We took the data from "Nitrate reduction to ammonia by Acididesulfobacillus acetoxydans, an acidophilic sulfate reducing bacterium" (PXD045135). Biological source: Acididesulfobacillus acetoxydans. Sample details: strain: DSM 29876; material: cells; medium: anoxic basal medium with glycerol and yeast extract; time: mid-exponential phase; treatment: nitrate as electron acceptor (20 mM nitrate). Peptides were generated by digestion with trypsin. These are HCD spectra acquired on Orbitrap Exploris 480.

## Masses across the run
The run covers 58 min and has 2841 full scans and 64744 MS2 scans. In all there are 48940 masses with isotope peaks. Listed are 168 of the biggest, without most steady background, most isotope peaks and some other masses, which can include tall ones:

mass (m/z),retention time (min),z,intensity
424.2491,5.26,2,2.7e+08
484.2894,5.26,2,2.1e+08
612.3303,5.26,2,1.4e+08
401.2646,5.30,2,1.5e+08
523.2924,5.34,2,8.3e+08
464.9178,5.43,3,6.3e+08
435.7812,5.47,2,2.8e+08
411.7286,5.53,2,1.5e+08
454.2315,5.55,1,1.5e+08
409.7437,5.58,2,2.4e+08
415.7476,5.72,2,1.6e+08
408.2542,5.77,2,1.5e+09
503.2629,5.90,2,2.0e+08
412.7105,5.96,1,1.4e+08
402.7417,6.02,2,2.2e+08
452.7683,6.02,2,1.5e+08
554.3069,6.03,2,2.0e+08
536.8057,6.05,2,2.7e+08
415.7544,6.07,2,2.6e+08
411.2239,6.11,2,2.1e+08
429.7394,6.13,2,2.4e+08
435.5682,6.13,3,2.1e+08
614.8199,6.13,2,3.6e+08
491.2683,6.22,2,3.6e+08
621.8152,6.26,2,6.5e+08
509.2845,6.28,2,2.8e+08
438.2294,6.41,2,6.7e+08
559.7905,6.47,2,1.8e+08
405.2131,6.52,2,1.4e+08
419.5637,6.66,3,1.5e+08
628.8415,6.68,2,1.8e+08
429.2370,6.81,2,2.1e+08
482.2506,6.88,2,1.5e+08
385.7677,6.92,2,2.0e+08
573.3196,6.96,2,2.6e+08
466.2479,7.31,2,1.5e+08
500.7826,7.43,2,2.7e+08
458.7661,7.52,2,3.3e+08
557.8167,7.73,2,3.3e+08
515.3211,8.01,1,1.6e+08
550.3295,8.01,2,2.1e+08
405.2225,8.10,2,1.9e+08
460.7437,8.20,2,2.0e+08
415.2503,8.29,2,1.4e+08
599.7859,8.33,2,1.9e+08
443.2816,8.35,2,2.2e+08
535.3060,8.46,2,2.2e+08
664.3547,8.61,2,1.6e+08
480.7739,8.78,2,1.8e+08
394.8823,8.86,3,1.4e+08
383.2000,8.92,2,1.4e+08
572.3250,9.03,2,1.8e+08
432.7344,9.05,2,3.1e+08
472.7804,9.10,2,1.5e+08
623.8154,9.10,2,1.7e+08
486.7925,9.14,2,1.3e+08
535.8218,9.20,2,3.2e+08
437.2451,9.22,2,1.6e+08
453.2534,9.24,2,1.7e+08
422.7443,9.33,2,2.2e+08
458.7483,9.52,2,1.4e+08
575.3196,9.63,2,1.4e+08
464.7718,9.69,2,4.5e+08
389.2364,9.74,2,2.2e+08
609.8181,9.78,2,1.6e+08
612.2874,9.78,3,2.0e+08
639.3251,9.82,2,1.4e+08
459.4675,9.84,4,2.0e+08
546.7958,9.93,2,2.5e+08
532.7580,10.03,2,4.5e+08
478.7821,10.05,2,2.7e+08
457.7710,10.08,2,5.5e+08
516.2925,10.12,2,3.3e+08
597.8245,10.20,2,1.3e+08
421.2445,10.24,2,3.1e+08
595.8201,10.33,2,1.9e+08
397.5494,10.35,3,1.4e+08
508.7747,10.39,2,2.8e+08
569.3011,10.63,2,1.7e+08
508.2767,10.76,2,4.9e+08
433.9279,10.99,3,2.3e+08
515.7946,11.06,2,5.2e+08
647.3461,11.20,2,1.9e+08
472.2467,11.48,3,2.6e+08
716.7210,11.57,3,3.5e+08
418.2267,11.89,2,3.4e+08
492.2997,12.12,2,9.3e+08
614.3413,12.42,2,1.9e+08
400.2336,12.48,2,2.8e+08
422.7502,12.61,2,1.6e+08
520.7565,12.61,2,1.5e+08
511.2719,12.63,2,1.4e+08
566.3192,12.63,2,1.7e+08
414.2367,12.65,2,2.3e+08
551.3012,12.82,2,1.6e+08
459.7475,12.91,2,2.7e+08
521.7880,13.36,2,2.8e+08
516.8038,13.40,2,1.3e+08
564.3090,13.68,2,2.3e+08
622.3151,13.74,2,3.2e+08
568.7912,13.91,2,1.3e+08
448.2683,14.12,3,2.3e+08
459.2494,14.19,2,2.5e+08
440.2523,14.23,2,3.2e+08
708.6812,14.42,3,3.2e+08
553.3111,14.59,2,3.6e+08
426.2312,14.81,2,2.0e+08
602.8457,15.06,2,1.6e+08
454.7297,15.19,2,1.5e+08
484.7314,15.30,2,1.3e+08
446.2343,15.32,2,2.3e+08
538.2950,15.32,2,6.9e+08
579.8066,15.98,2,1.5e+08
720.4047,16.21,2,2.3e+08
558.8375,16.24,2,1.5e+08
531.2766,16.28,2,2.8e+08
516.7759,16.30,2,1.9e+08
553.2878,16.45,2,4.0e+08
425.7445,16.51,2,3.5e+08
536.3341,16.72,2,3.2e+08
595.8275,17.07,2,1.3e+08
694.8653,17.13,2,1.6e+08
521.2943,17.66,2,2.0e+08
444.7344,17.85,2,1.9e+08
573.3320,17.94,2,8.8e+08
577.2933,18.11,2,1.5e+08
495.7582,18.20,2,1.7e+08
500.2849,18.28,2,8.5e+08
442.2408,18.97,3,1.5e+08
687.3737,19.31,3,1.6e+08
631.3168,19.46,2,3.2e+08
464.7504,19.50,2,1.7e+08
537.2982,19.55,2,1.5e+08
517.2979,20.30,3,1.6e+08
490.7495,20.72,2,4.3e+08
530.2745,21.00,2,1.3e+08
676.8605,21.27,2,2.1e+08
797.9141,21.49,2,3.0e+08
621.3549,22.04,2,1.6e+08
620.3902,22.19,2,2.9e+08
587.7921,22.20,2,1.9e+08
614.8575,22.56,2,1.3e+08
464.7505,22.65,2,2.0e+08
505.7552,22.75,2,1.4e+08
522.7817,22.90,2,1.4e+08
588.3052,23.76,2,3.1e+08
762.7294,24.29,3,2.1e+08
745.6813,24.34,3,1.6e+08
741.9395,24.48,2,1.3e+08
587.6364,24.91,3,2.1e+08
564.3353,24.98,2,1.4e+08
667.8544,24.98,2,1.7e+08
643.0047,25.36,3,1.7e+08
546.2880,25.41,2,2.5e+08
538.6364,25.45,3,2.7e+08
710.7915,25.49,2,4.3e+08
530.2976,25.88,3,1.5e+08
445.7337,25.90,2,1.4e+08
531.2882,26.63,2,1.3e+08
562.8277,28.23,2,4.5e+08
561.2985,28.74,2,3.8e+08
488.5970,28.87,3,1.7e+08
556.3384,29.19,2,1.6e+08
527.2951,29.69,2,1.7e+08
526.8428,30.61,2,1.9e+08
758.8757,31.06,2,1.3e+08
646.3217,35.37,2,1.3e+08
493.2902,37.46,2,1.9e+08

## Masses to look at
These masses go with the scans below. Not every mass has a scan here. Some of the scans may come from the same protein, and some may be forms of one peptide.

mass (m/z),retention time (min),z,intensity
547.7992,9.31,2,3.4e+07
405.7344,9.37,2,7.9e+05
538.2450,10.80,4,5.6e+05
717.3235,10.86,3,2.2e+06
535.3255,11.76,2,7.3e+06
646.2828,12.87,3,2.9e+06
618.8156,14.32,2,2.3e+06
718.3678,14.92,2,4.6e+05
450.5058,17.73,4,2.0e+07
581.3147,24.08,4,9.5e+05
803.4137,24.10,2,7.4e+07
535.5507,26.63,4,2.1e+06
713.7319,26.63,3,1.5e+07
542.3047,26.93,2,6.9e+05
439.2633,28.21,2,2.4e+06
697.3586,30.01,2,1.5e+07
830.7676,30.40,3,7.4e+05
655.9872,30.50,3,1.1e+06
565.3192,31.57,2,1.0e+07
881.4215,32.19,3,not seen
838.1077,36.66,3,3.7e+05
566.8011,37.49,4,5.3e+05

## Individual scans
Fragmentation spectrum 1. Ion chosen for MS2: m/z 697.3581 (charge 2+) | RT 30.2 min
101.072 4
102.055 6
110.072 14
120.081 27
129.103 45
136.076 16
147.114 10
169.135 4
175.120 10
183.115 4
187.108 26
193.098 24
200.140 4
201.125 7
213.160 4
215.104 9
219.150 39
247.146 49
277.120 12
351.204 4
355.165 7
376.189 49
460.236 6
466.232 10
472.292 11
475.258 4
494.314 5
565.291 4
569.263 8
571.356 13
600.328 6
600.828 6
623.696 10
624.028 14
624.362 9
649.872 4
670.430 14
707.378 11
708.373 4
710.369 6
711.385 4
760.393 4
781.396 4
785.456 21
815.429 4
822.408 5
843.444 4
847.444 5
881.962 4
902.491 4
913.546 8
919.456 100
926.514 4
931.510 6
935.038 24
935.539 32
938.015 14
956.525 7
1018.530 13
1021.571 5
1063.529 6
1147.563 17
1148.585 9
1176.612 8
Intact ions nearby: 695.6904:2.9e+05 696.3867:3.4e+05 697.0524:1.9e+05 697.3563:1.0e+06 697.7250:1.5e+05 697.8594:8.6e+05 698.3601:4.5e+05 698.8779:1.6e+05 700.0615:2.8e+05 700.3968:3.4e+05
Peaks accounted for: y(1) 147.114; y(3) 351.204; y(4) 466.232; y(7) 707.378; y(8) 822.408; y(9) 919.456; y(9)(2+) 460.236; y(10) 1018.530; y(11) 1147.563; b(2) 247.146; b(3) 376.189; b(4) 475.258; y(1)-H2O 129.103; a(2) 219.150; internal VD-CO 187.108; internal VD 215.104; internal FE 277.120; internal PDAA 355.165; internal PDAAVD 569.263; Imm-E 102.055; Imm-F 120.081
Proposed peptide: VFEVPDAAVDGFK [secure]

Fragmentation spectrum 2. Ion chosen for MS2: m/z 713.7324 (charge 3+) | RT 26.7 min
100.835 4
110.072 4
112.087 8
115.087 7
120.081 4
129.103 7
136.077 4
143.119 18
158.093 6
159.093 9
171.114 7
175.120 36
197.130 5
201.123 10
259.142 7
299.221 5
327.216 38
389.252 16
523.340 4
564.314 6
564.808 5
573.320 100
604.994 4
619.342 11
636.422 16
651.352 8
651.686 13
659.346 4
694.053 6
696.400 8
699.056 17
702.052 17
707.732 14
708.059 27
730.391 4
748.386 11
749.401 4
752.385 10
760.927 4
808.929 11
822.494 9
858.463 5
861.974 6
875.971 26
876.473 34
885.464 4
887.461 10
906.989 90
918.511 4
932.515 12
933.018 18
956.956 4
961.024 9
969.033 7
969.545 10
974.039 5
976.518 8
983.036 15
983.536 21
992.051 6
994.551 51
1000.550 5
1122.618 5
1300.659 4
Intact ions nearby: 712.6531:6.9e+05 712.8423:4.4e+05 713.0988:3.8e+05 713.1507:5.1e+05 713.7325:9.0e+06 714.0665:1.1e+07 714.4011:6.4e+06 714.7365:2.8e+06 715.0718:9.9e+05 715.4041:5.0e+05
Peaks accounted for: y(1) 175.120; y(3) 389.252; y(5) 619.342; y(6) 748.386; y(9)(2+) 573.320; y(11)(2+) 659.346; y(12)(2+) 752.385; y(13)(2+) 808.929; y(14)(2+) 858.463; y(15)(2+) 906.989; y(15)(3+) 604.994; b(2) 171.114; b(3) 327.216; b(5) 523.340; b(6) 636.422; b(7) 822.494; b(9) 994.551; b(10) 1122.618; b(12)(2+) 696.400; b(13)(2+) 760.927; b(15)(2+) 875.971; b(16)(2+) 932.515; b(17)(2+) 983.036; y(1)-NH3 158.093; y(2)-NH3 259.142; y(7)-NH3 887.461; y(8)-NH3 1000.550; y(9)-H2O(2+) 564.314; y(9)-NH3(2+) 564.808; y(11)-NH3 1300.659; y(16)-NH3(2+) 976.518; b(17)-H2O(2+) 974.039; a(2) 143.119; a(3) 299.221; precursor-H2O(3+) 707.732; precursor-NH3(3+) 708.059; internal PV 197.130; Imm-R-NH3 112.087; Imm-W 159.093; b(15)(2+) M+1 876.473; b(16)(2+) M+1 933.018; b(17)(2+) M+1 983.536
Proposed peptide: GIRPVLWGDQLRETELTR [secure]

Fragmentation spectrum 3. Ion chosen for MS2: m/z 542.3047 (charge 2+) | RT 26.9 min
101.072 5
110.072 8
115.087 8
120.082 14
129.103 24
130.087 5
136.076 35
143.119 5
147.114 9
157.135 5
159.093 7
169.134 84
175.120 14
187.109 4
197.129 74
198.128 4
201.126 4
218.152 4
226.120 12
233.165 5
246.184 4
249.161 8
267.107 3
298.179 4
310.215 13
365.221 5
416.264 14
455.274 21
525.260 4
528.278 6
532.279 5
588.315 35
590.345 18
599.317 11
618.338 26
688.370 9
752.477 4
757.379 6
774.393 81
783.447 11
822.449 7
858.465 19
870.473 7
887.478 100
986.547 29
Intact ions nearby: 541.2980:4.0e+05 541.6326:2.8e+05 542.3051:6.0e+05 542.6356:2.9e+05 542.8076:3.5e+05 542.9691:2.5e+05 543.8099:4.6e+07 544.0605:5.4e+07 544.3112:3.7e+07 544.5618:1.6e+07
Peaks accounted for: y(1) 175.120; y(3) 416.264; y(5) 588.315; y(6) 774.393; y(7) 887.478; y(8) 986.547; b(2) 197.129; b(3) 310.215; a(2) 169.134; Imm-Q 101.072; Imm-W 159.093
Proposed peptide: PVLWGDQLR [secure]

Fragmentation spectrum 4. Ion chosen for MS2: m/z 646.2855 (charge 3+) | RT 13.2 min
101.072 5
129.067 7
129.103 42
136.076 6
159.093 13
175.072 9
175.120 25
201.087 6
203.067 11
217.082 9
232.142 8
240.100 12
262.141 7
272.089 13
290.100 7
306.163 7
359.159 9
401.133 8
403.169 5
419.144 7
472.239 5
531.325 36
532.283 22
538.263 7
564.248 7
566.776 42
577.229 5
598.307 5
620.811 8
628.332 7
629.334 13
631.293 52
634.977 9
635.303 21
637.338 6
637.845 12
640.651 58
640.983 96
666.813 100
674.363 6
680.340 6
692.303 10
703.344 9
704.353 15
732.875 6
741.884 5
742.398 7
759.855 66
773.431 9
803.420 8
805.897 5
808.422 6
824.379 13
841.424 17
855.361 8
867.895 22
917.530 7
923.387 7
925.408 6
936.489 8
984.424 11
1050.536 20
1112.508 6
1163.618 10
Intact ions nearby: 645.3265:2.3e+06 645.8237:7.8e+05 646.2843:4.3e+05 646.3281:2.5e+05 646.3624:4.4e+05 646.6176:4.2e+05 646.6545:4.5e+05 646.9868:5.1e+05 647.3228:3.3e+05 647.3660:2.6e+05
Peaks accounted for: y(1) 175.120; y(2) 232.142; y(10)(2+) 538.263; y(11)(2+) 566.776; y(12)(2+) 631.293; y(13)(2+) 666.813; y(14)(2+) 759.855; y(15)(2+) 824.379; y(16)(2+) 867.895; y(17)(2+) 925.408; b(2) 203.067; b(3) 290.100; b(4) 419.144; b(3)-H2O 272.089; b(4)-H2O 401.133; a(2) 175.072; internal AE 201.087; internal SE 217.082; Imm-W 159.093
Proposed peptide: SDSEWAEGSEGGRVEEGR [secure]

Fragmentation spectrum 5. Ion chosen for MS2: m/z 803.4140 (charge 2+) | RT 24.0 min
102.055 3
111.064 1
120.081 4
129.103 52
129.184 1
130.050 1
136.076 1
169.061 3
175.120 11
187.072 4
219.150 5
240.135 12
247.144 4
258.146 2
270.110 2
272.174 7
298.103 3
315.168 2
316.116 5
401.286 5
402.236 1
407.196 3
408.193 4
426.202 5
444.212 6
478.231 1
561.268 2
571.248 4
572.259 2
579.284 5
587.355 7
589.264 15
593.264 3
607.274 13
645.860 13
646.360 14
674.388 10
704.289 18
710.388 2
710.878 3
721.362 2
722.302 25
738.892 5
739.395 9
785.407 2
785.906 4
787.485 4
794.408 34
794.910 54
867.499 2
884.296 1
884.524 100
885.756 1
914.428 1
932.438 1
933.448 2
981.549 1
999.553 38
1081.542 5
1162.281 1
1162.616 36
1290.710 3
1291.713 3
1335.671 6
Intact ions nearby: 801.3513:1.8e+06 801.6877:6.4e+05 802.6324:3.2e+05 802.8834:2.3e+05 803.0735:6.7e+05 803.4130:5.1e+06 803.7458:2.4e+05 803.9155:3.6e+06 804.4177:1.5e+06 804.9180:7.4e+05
Peaks accounted for: y(1) 175.120; y(3) 401.286; y(5) 587.355; y(6) 674.388; y(8) 884.524; y(9) 999.553; y(10) 1162.616; y(11) 1290.710; y(11)(2+) 645.860; y(12)(2+) 710.388; y(13)(2+) 738.892; b(2) 187.072; b(3) 316.116; b(4) 444.212; b(5) 607.274; b(6) 722.302; b(8) 932.438; y(8)-NH3 867.499; y(9)-H2O 981.549; b(2)-H2O 169.061; b(3)-H2O 298.103; b(4)-H2O 426.202; b(5)-H2O 589.264; b(6)-H2O 704.289; b(8)-H2O 914.428; a(1) 102.055; a(5) 579.284; precursor-H2O(2+) 794.408; internal EK-H2O 240.135; internal EK 258.146; internal GEK 315.168; internal KYD 407.196; internal GEKY 478.231; Imm-Y 136.076; y(11)(2+) M+1 646.360; y(13)(2+) M+1 739.395; precursor-H2O(2+) M+1 794.910; y(11) M+1 1291.713
Proposed peptide: EGEKYDPLSGELIR [secure]

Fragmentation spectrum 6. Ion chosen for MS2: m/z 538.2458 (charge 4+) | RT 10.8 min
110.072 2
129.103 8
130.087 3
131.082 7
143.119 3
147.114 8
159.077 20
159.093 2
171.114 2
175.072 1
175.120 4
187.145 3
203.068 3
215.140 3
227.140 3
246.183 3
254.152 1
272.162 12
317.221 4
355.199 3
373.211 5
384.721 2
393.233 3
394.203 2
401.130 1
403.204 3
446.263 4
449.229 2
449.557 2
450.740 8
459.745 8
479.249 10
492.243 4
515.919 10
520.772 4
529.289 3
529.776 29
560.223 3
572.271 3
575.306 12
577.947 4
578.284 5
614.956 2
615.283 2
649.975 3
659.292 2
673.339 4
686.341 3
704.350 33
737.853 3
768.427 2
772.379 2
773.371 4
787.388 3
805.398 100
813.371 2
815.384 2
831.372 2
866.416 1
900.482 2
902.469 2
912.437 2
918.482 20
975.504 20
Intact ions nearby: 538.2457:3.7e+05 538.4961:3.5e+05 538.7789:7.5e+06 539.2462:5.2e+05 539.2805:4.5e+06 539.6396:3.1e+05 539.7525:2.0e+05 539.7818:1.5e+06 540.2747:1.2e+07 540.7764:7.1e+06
Relative to scan 4, the neutral mass is about 213.12 Da heavier. Recurring here: scan 4's b(2) and y(1). Moved by the same mass, divided by the ion's charge: that scan's y(11)(2+) to 673.339 (y(13)(2+) here), y(12)(2+) to 737.853 (y(14)(2+) here), y(13)(2+) to 773.371 (y(15)(2+) here), y(14)(2+) to 866.416 (y(16)(2+) here).
Peaks accounted for: y(1) 175.120; y(3)(3+) 130.087; y(13)(2+) 673.339; y(13)(3+) 449.229; y(14)(2+) 737.853; y(14)(3+) 492.243; y(15)(2+) 773.371; y(15)(3+) 515.919; y(16)(2+) 866.416; y(16)(3+) 577.947; y(18)(3+) 649.975; b(2) 203.068; b(19)(3+) 659.292; b(4)-H2O 401.130; a(2) 175.072; Imm-W 159.093; y(16)(3+) M+1 578.284
Proposed peptide: SDSEWAEGSEGGRVEEGRGR [probable]

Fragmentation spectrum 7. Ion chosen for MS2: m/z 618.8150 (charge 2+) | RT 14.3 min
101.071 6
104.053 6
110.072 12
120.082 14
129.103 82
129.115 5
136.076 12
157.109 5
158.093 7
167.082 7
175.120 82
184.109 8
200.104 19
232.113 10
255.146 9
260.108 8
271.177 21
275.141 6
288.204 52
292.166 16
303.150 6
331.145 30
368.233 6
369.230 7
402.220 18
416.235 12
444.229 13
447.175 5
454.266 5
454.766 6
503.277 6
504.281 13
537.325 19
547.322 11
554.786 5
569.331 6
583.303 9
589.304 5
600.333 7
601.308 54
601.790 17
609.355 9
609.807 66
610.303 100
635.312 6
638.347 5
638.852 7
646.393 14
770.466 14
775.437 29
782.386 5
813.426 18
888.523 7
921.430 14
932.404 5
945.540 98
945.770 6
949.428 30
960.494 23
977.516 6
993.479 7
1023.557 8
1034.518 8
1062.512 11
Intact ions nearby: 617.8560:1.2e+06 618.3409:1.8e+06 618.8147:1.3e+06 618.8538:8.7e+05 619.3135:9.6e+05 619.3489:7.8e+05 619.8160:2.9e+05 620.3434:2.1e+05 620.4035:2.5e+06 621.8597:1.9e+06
Peaks accounted for: y(1) 175.120; y(2) 288.204; y(8) 977.516; y(9)(2+) 554.786; b(2) 260.108; b(8) 949.428; b(9) 1062.512; y(1)-H2O 157.109; y(1)-NH3 158.093; y(2)-NH3 271.177; y(7)-NH3 813.426; y(8)-NH3 960.494; b(4)-NH3 447.175; b(8)-NH3 932.404; a(1) 101.071; a(2) 232.113; a(8) 921.430; a(9) 1034.518; precursor-H2O(2+) 609.807; precursor-NH3(2+) 610.303; Imm-M 104.053; Imm-F 120.082; Imm-R 129.115
Proposed peptide: QMFGAEREIR [probable]
Further peaks fit a co-eluting peptide: YKGIEVVTATR, charge 2, m/z 618.85; its peaks: b(2) 292.166; y(5) 547.322; y(6) 646.393; y(7) 775.437; y(8) 888.523; y(9) 945.540

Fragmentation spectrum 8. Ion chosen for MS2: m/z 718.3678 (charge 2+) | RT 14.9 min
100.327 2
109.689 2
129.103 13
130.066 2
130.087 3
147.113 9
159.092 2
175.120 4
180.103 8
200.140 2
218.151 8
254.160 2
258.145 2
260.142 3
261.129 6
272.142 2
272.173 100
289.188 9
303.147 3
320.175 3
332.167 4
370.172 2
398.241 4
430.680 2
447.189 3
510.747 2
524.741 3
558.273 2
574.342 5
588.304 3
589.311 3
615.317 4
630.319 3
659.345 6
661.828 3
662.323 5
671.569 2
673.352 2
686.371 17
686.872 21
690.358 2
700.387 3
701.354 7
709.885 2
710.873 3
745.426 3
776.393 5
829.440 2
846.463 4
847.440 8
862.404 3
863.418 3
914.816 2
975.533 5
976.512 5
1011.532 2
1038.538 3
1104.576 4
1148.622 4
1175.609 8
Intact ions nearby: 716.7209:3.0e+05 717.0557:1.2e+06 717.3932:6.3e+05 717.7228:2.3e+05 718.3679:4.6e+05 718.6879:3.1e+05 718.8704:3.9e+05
Peaks accounted for: y(1) 147.113; y(2) 218.151; y(3) 289.188; y(5) 574.342; y(7) 776.393; y(8) 847.440; y(9) 975.533; y(10) 1104.576; y(11) 1175.609; y(11)(2+) 588.304; y(12)(2+) 661.828; b(2) 261.129; b(3) 332.167; b(5) 589.311; b(8) 862.404; b(9)(2+) 524.741; y(1)-H2O 129.103; y(1)-NH3 130.087; y(2)-H2O 200.140; y(8)-H2O 829.440; precursor-CH4SO(2+) 686.371; Imm-W 159.092; precursor-CH4SO(2+) M+1 686.872
Proposed peptide: LM(ox)AEKASDWVAAK [secure]

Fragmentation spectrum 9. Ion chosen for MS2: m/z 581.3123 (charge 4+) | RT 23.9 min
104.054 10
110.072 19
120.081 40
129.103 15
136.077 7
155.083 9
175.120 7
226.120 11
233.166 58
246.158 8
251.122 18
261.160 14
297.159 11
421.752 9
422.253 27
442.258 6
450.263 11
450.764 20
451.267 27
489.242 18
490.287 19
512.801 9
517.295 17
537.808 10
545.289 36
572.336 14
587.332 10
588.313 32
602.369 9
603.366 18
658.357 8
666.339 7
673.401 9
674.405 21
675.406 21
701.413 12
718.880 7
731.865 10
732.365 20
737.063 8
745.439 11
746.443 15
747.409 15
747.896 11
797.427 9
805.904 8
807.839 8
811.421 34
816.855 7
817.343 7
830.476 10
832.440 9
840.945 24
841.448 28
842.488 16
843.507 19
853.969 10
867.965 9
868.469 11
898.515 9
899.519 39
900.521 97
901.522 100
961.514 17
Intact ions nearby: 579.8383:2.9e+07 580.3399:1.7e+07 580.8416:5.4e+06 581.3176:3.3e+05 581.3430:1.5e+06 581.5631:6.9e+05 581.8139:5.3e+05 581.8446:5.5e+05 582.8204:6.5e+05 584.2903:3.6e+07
Peaks accounted for: y(1) 175.120; y(2) 246.158; y(4) 489.242; y(5) 588.313; y(15)(2+) 840.945; b(5) 545.289; b(13)(2+) 718.880; b(15)(2+) 811.421; b(16)(2+) 867.965; y(8)-H2O 868.469; y(13)-H2O(2+) 747.896; y(15)-NH3(2+) 832.440; a(5) 517.295; Imm-M 104.054; y(15)(2+) M+1 841.448
Proposed peptide: RMGSLPPAERPLMGQIVNEAR [probable]

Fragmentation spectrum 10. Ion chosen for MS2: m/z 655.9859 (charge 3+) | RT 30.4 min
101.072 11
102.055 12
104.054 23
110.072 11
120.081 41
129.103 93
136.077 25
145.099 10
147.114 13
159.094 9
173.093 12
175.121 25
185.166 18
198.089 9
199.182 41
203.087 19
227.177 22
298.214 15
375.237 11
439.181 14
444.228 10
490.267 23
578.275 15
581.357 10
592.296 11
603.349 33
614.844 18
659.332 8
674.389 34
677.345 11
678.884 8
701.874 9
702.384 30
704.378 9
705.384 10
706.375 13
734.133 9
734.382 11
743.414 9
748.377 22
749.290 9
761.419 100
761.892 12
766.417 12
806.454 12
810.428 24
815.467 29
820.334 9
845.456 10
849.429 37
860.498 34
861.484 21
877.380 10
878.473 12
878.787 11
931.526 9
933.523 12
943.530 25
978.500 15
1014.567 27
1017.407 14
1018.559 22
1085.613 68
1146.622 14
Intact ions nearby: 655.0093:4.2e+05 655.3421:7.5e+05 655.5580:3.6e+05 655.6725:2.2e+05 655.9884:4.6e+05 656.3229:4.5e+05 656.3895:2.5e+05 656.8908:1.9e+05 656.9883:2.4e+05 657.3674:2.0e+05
Peaks accounted for: y(1) 175.121; y(3) 375.237; y(4) 490.267; y(5) 603.349; y(6) 674.389; y(7) 761.419; y(8) 860.498; y(9) 931.526; y(10) 1018.559; y(12) 1146.622; b(2) 203.087; b(7) 749.290; b(8) 820.334; y(7)-H2O 743.414; b(11)-H2O 1017.407; Imm-Q 101.072; Imm-E 102.055; Imm-M 104.054
Proposed peptide: MAMSAEQAGASAVSAIDTVR [secure]
Further peaks fit a co-eluting peptide: LIAAQLDLEGIR, charge 2, m/z 656.39; its peaks: b(2) 227.177; b(3) 298.214; y(6) 702.384; y(7) 815.467; y(8) 943.530; y(9) 1014.567

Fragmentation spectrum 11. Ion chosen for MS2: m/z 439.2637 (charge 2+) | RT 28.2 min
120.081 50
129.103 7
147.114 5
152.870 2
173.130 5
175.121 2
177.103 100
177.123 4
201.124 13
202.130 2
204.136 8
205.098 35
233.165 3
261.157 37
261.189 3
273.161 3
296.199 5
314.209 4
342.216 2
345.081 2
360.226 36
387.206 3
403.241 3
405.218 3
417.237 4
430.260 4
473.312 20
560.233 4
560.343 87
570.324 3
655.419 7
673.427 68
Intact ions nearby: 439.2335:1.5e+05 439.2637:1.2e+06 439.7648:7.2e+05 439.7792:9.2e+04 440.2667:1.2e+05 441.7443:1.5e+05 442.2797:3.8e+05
Peaks accounted for: y(1) 147.114; y(2) 204.136; y(3) 261.157; y(4) 360.226; y(5) 473.312; y(6) 560.343; y(7) 673.427; b(2) 205.098; b(4) 405.218; y(1)-H2O 129.103; y(4)-H2O 342.216; y(7)-H2O 655.419; b(4)-H2O 387.206; a(2) 177.103; precursor-H2O(2+) 430.260; internal LS-CO 173.130; internal LS 201.124; internal LSI-H2O 296.199; internal LSI 314.209; Imm-F 120.081
Proposed peptide: GFLSIVGGK [secure]

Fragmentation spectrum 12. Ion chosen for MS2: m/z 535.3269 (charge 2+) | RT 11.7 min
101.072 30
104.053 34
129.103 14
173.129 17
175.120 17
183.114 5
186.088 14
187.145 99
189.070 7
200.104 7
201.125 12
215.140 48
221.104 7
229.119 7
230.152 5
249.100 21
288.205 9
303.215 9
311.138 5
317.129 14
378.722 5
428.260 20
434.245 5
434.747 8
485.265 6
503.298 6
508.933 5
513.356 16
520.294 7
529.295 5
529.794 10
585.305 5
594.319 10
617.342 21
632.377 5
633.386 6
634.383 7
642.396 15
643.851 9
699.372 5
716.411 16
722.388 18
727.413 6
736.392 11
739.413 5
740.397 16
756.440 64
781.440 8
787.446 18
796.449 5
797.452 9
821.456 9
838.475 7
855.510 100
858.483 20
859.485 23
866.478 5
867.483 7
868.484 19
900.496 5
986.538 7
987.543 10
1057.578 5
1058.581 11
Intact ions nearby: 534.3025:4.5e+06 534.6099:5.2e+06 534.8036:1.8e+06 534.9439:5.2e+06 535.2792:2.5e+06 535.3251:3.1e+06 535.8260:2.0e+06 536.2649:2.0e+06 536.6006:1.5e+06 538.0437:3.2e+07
Peaks accounted for: y(4) 513.356; y(5) 642.396; y(6) 756.440; y(6)(2+) 378.722; y(7) 855.510; y(7)(2+) 428.260; b(2) 215.140; y(1)-H2O 129.103; y(6)-NH3 739.413; y(7)-NH3 838.475; a(2) 187.145
Proposed peptide: TIVNEIRPK [secure]
Further peaks fit a co-eluting peptide: MGQVEAQAAVNAEKR, charge 3, m/z 534.61; its peaks: y(1) 175.120; b(2) 189.070; y(2) 303.215; b(3) 317.129; y(4) 503.298; y(5) 617.342; y(6) 716.411; y(7) 787.446; y(8) 858.483; y(9) 986.538; y(10) 1057.578

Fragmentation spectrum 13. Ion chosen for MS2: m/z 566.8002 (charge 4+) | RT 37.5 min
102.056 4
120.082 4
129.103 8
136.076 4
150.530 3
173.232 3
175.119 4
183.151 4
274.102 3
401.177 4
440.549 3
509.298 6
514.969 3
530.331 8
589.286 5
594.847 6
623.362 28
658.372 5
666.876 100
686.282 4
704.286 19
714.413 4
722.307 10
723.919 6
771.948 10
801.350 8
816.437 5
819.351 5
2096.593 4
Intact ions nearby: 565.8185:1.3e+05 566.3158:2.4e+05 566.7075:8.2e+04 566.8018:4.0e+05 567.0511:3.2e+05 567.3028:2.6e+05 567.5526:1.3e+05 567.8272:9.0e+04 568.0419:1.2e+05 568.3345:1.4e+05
Peaks accounted for: y(1) 175.119; y(8)(2+) 530.331; y(9)(2+) 594.847; y(10)(2+) 623.362; y(11)(2+) 666.876; y(13)(2+) 771.948; y(13)(3+) 514.969; b(6) 722.307; b(7) 819.351; y(11)-NH3(2+) 658.372; y(12)-H2O(2+) 714.413; b(6)-H2O 704.286; b(7)-H2O 801.350; b(7)-H2O(2+) 401.177; a(1) 102.056; Imm-F 120.082; Imm-Y 136.076
Proposed peptide: EGEKYDPLSGELIRFLNQR [probable]

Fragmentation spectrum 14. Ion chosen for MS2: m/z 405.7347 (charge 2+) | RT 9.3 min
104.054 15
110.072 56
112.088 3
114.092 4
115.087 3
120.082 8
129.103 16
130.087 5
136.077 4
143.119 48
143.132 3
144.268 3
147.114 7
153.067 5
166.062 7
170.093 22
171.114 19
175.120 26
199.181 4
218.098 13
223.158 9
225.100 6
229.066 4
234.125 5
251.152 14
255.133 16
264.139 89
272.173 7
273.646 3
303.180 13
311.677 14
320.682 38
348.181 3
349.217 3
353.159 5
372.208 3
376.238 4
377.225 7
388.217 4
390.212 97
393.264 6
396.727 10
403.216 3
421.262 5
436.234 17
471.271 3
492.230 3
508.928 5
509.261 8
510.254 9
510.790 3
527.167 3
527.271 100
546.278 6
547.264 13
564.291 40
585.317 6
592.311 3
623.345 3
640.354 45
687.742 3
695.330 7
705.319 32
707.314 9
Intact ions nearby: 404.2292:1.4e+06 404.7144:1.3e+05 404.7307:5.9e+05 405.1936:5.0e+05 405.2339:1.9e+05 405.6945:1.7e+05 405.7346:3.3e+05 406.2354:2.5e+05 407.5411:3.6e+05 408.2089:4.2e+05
Peaks accounted for: y(1) 175.120; y(3) 303.180; y(4) 390.212; y(5) 527.271; y(5)(2+) 264.139; y(6) 640.354; y(6)(2+) 320.682; y(7)(2+) 377.225; b(2) 171.114; b(4) 421.262; y(5)-H2O 509.261; y(5)-H2O(2+) 255.133; y(6)-H2O(2+) 311.677; a(2) 143.119; a(4) 393.264; precursor-H2O(2+) 396.727; internal LH-CO 223.158; internal HS 225.100; internal LH 251.152; internal HSGA 353.159; Imm-H 110.072; Imm-R-NH3 112.088
Proposed peptide: GLLHSGAR [secure]

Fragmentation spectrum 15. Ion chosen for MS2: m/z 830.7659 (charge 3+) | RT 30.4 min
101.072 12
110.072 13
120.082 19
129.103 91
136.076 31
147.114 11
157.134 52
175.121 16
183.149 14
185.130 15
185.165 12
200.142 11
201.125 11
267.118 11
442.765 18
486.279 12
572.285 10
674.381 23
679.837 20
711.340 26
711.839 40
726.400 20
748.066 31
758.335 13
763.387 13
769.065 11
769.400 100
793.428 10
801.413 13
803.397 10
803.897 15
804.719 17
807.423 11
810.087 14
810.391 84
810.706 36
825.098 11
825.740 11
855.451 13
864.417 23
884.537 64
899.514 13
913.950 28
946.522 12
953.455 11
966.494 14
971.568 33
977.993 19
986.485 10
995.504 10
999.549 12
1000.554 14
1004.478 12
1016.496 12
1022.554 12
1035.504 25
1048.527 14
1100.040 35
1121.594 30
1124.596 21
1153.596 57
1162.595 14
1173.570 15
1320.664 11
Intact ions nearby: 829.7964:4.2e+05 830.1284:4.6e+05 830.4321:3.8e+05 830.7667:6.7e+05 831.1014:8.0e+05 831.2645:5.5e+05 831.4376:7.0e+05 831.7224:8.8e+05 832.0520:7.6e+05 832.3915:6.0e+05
Peaks accounted for: y(1) 175.121; y(6) 674.381; y(8) 884.537; y(8)(2+) 442.765; y(9) 999.549; y(10) 1162.595; y(14)(2+) 803.397; y(17)(2+) 1048.527; y(19)(2+) 1153.596; b(2) 185.130; b(13)(2+) 803.897; y(16)-NH3(2+) 966.494; y(19)-CH4SO(2+) 1121.594; a(2) 157.134; precursor-NH3(3+) 825.098; Imm-Y 136.076; y(9) M+1 1000.554
Proposed peptide: ALPLM(ox)WR(cit)EGEKYDPLSGELIR [outside chance] / ALPLMW(ox)R(cit)EGEKYDPLSGELIR [outside chance]

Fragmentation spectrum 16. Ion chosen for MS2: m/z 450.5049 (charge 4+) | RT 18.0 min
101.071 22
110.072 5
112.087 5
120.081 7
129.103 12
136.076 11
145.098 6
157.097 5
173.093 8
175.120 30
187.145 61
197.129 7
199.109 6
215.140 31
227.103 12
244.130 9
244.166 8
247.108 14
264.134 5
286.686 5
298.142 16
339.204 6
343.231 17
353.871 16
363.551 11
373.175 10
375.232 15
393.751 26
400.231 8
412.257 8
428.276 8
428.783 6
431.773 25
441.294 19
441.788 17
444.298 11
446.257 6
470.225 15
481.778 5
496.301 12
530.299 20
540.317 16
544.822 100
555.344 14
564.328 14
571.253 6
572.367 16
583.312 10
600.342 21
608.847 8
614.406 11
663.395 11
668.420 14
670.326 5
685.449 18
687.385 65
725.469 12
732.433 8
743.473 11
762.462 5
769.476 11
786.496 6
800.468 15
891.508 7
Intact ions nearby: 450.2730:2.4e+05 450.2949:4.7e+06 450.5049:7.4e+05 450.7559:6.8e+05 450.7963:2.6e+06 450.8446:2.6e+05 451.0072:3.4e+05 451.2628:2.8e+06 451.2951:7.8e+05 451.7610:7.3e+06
Peaks accounted for: y(1) 175.120; y(6)(2+) 375.232; y(7)(2+) 431.773; y(8)(2+) 496.301; y(9)(2+) 544.822; y(9)(3+) 363.551; y(10)(2+) 608.847; b(2) 173.093; b(3) 244.130; b(4) 373.175; b(5) 470.225; b(6) 583.312; y(6)-NH3 732.433; y(10)-NH3(2+) 600.342; a(2) 145.098; internal AEP 298.142; internal PLQ 339.204; Imm-Q 101.071; Imm-H 110.072; Imm-R-NH3 112.087
Proposed peptide: TAAEPLQPELPAHLRR [secure]
Further peaks fit a co-eluting peptide: QYPAEVVNFRK, charge 3, m/z 450.91; its peaks: y(4) 564.328; y(5) 663.395; y(6) 762.462; y(7) 891.508

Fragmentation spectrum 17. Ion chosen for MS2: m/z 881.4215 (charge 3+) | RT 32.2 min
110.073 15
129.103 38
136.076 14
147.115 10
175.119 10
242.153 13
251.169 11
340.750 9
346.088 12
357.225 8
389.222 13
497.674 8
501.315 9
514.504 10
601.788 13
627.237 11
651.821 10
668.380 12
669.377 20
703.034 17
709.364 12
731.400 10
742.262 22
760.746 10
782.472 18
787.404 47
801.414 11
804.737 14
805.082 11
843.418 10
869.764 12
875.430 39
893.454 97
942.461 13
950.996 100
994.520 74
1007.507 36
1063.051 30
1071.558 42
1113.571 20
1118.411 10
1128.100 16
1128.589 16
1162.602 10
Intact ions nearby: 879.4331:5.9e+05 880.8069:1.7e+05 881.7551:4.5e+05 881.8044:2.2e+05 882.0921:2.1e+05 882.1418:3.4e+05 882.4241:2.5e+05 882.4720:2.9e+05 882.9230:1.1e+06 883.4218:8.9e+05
Peaks accounted for: y(1) 175.119; y(4)(2+) 251.169; y(16)(2+) 950.996; y(17)(2+) 994.520; y(18)(2+) 1063.051; y(19)(2+) 1113.571; y(21)(3+) 804.737; b(3) 346.088; b(7) 742.262; y(15)-H2O(2+) 893.454; precursor-H2O(3+) 875.430; Imm-H 110.073
Proposed peptide: DDDATHSPMFHQVEGLFVDRGIR [probable]

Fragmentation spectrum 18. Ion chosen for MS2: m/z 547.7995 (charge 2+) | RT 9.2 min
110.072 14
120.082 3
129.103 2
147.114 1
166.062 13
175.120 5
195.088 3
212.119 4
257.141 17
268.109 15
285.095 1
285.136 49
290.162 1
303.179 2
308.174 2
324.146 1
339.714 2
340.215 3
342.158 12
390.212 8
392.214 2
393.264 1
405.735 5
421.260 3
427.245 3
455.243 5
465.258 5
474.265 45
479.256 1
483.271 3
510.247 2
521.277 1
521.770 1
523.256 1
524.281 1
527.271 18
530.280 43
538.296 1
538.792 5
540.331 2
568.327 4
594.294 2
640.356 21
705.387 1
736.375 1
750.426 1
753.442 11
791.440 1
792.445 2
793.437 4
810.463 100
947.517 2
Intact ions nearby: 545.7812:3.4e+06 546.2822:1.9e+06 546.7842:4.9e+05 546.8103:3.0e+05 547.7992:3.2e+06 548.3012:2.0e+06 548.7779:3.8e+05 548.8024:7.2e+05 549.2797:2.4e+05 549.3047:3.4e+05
Against scan 14, the neutral mass is about 284.13 Da heavier. Recurring here: that scan's y(1), y(3), y(4), y(5) and y(6). Shifted by that mass: that scan's b(2) to 455.243 (b(4) here), b(4) to 705.387 (b(6) here).
Peaks accounted for: y(1) 175.120; y(3) 303.179; y(4) 390.212; y(5) 527.271; y(6) 640.356; y(7) 753.442; y(8) 810.463; y(8)(2+) 405.735; y(9) 947.517; y(9)(2+) 474.265; b(2) 285.136; b(3) 342.158; b(4) 455.243; b(5) 568.327; b(6) 705.387; y(5)-NH3 510.247; y(8)-H2O 792.445; y(8)-NH3 793.437; y(9)-H2O(2+) 465.258; b(3)-H2O 324.146; a(2) 257.141; a(4) 427.245; a(5) 540.331; precursor-H2O(2+) 538.792; internal HG 195.088; internal HGL 308.174; internal HGLL 421.260; Imm-H 110.072; Imm-F 120.082
Proposed peptide: FHGLLHSGAR [secure]

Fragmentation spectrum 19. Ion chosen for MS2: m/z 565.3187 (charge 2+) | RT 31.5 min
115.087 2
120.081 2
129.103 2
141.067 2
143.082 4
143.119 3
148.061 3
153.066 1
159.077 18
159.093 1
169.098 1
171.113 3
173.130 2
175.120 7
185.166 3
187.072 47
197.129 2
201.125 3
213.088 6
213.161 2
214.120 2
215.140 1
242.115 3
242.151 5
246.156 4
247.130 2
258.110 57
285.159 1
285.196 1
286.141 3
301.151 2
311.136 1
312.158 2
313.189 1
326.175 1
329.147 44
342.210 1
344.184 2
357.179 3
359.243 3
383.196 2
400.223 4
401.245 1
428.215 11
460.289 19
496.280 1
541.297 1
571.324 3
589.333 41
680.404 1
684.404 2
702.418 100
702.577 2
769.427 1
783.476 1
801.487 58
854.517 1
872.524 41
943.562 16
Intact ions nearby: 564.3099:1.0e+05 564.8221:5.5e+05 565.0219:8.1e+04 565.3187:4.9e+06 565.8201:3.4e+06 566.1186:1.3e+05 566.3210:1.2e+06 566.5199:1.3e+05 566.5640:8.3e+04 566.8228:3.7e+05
Peaks accounted for: y(1) 175.120; y(2) 246.156; y(3) 359.243; y(4) 460.289; y(5) 589.333; y(6) 702.418; y(7) 801.487; y(7)(2+) 401.245; y(8) 872.524; y(9) 943.562; b(2) 187.072; b(3) 258.110; b(4) 329.147; b(5) 428.215; b(6) 541.297; y(5)-H2O 571.324; y(6)-H2O 684.404; y(7)-H2O 783.476; y(8)-H2O 854.517; b(4)-H2O 311.136; a(2) 159.077; a(4) 301.151; a(5) 400.223; internal AA-CO 115.087; internal AA 143.082; internal AV-CO 143.119; internal AV 171.113; internal VL-CO 185.166; internal TI-H2O 197.129; internal VL 213.161; internal AAA 214.120; internal TI 215.140; internal AAV 242.151; internal AAAV 313.189; internal LET-H2O 326.175; internal LET 344.184
Proposed peptide: DAAAVLETIAR [secure]

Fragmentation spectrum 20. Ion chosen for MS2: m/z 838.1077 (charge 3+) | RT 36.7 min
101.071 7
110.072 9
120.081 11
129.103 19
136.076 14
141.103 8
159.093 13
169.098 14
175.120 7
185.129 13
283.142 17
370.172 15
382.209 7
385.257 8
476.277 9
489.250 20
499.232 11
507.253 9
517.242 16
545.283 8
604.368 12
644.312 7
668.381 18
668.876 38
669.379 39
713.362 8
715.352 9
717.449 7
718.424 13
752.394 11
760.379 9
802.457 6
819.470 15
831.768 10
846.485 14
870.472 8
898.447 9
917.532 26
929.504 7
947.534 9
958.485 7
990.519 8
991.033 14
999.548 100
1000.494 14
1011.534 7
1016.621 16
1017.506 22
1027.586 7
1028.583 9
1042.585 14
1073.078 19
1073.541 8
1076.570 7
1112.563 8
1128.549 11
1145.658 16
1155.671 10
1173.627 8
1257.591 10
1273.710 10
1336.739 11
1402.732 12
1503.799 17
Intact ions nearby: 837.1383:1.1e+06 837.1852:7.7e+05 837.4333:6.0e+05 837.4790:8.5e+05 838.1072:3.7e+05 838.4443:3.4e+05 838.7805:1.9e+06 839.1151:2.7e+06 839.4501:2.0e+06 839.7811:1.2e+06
Peaks accounted for: y(1) 175.120; y(5) 507.253; y(6) 644.312; y(7) 715.352; y(10) 1000.494; y(11) 1128.549; y(12) 1257.591; b(9) 929.504; b(10) 1042.585; b(11) 1155.671; y(5)-H2O 489.250; b(21)-H2O(2+) 1073.078; b(21)-NH3(2+) 1073.541; precursor-H2O(3+) 831.768; Imm-Q 101.071; Imm-H 110.072
Proposed peptide: DLSLRGISSILVEQGDLAHGTSSR picked at isotope +1 [probable]

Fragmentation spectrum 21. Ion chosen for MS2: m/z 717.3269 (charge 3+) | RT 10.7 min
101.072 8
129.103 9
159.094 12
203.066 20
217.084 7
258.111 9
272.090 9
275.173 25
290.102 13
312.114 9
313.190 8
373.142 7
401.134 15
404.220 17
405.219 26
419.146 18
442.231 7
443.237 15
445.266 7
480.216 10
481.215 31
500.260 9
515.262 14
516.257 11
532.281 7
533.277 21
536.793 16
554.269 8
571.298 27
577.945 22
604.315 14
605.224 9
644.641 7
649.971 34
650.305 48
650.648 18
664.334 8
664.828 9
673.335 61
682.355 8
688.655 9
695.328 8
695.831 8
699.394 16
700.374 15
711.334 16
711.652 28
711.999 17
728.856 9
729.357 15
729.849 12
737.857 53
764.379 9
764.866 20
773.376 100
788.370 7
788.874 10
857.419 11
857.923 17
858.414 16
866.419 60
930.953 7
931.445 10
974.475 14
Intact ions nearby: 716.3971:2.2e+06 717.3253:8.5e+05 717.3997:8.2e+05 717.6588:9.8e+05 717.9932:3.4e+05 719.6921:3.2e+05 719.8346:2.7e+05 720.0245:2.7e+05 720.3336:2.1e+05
Same neutral mass as scan 6, at another charge and at about the same time. The peaks in common include scan 6's b(2), y(13)(2+), y(14)(2+), y(15)(2+), y(16)(2+) and y(18)(3+).
Peaks accounted for: y(4) 445.266; y(10)(2+) 536.793; y(13)(2+) 673.335; y(14)(2+) 737.857; y(15)(2+) 773.376; y(16)(2+) 866.419; y(18)(3+) 649.971; b(2) 203.066; b(3) 290.102; b(4) 419.146; b(5) 605.224; y(13)-H2O(2+) 664.334; y(13)-NH3(2+) 664.828; y(14)-H2O(2+) 728.856; y(15)-H2O(2+) 764.379; y(15)-NH3(2+) 764.866; y(16)-H2O(2+) 857.419; b(3)-H2O 272.090; b(4)-H2O 401.134; precursor-NH3(3+) 711.652; internal SE 217.084; internal AEG 258.111; Imm-W 159.094; y(18)(3+) M+1 650.305; y(14)-H2O(2+) M+1 729.357; y(16)-H2O(2+) M+1 857.923
Proposed peptide: SDSEWAEGSEGGRVEEGRGR [probable]

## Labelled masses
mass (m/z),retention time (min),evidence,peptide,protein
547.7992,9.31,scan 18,FHGLLHSGAR,glycerol-3-phosphate dehydrogenase (A0A8S0W2E3)
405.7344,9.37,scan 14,GLLHSGAR,glycerol-3-phosphate dehydrogenase (A0A8S0W2E3)
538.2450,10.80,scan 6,SDSEWAEGSEGGRVEEGRGR,glycerol-3-phosphate dehydrogenase (A0A8S0W2E3)
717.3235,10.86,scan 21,SDSEWAEGSEGGRVEEGRGR,glycerol-3-phosphate dehydrogenase (A0A8S0W2E3)
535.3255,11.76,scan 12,TIVNEIRPK,"Dihydroorotate dehydrogenase B (NAD(+)), catalytic subunit (A0A8S0X4N5)"
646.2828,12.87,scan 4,SDSEWAEGSEGGRVEEGR,glycerol-3-phosphate dehydrogenase (A0A8S0W2E3)
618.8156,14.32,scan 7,QMFGAEREIR,pheS
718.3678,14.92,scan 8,LM(ox)AEKASDWVAAK,glycerol-3-phosphate dehydrogenase (A0A8S0W2E3)
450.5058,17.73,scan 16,TAAEPLQPELPAHLRR,glycerol-3-phosphate dehydrogenase (A0A8S0W2E3)
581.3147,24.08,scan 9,RMGSLPPAERPLMGQIVNEAR,pheS
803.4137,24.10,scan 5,EGEKYDPLSGELIR,glycerol-3-phosphate dehydrogenase (A0A8S0W2E3)
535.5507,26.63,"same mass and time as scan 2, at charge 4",GIRPVLWGDQLRETELTR,glycerol-3-phosphate dehydrogenase (A0A8S0W2E3)
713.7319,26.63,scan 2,GIRPVLWGDQLRETELTR,glycerol-3-phosphate dehydrogenase (A0A8S0W2E3)
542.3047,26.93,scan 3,PVLWGDQLR,glycerol-3-phosphate dehydrogenase (A0A8S0W2E3)
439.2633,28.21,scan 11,GFLSIVGGK,glycerol-3-phosphate dehydrogenase (A0A8S0W2E3)
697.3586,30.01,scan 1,VFEVPDAAVDGFK,glycerol-3-phosphate dehydrogenase (A0A8S0W2E3)
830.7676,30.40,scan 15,ALPLM(ox)WR(cit)EGEKYDPLSGELIR (only a guess),"glycerol-3-phosphate dehydrogenase (A0A8S0W2E3), if the peptide is right"
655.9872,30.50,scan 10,MAMSAEQAGASAVSAIDTVR,"Dihydroorotate dehydrogenase B (NAD(+)), catalytic subunit (A0A8S0X4N5)"
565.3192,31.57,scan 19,DAAAVLETIAR,glycerol-3-phosphate dehydrogenase (A0A8S0W2E3)
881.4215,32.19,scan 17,DDDATHSPMFHQVEGLFVDRGIR,pheS
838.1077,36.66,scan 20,DLSLRGISSILVEQGDLAHGTSSR picked at isotope +1,glycerol-3-phosphate dehydrogenase (A0A8S0W2E3)
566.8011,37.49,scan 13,EGEKYDPLSGELIRFLNQR,glycerol-3-phosphate dehydrogenase (A0A8S0W2E3)

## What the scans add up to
- Scans 1, 2, 3, 4, 5, 6, 8, 11, 13, 14, 16, 18, 19, 20 and 21: 14 peptides of glycerol-3-phosphate dehydrogenase (DEACI_1301, A0A8S0W2E3). These scans cover residues 23-56, 137-149, 315-334, 353-361, 367-379, 388-403, 424-434, 495-513 and 516-533 of its 549 residues. Scan 15 may belong here too.
- Scans 7, 9 and 17: 3 peptides of Phenylalanine--tRNA ligase alpha subunit (pheS, A0A8S0WVZ3). These scans cover residues 48-68, 203-225 and 239-248 of its 343 residues.
- Scans 10 and 12: 2 peptides of Dihydroorotate dehydrogenase B (NAD(+)), catalytic subunit (DEACI_1593, A0A8S0X4N5). These scans cover residues 51-59 and 177-196 of its 377 residues.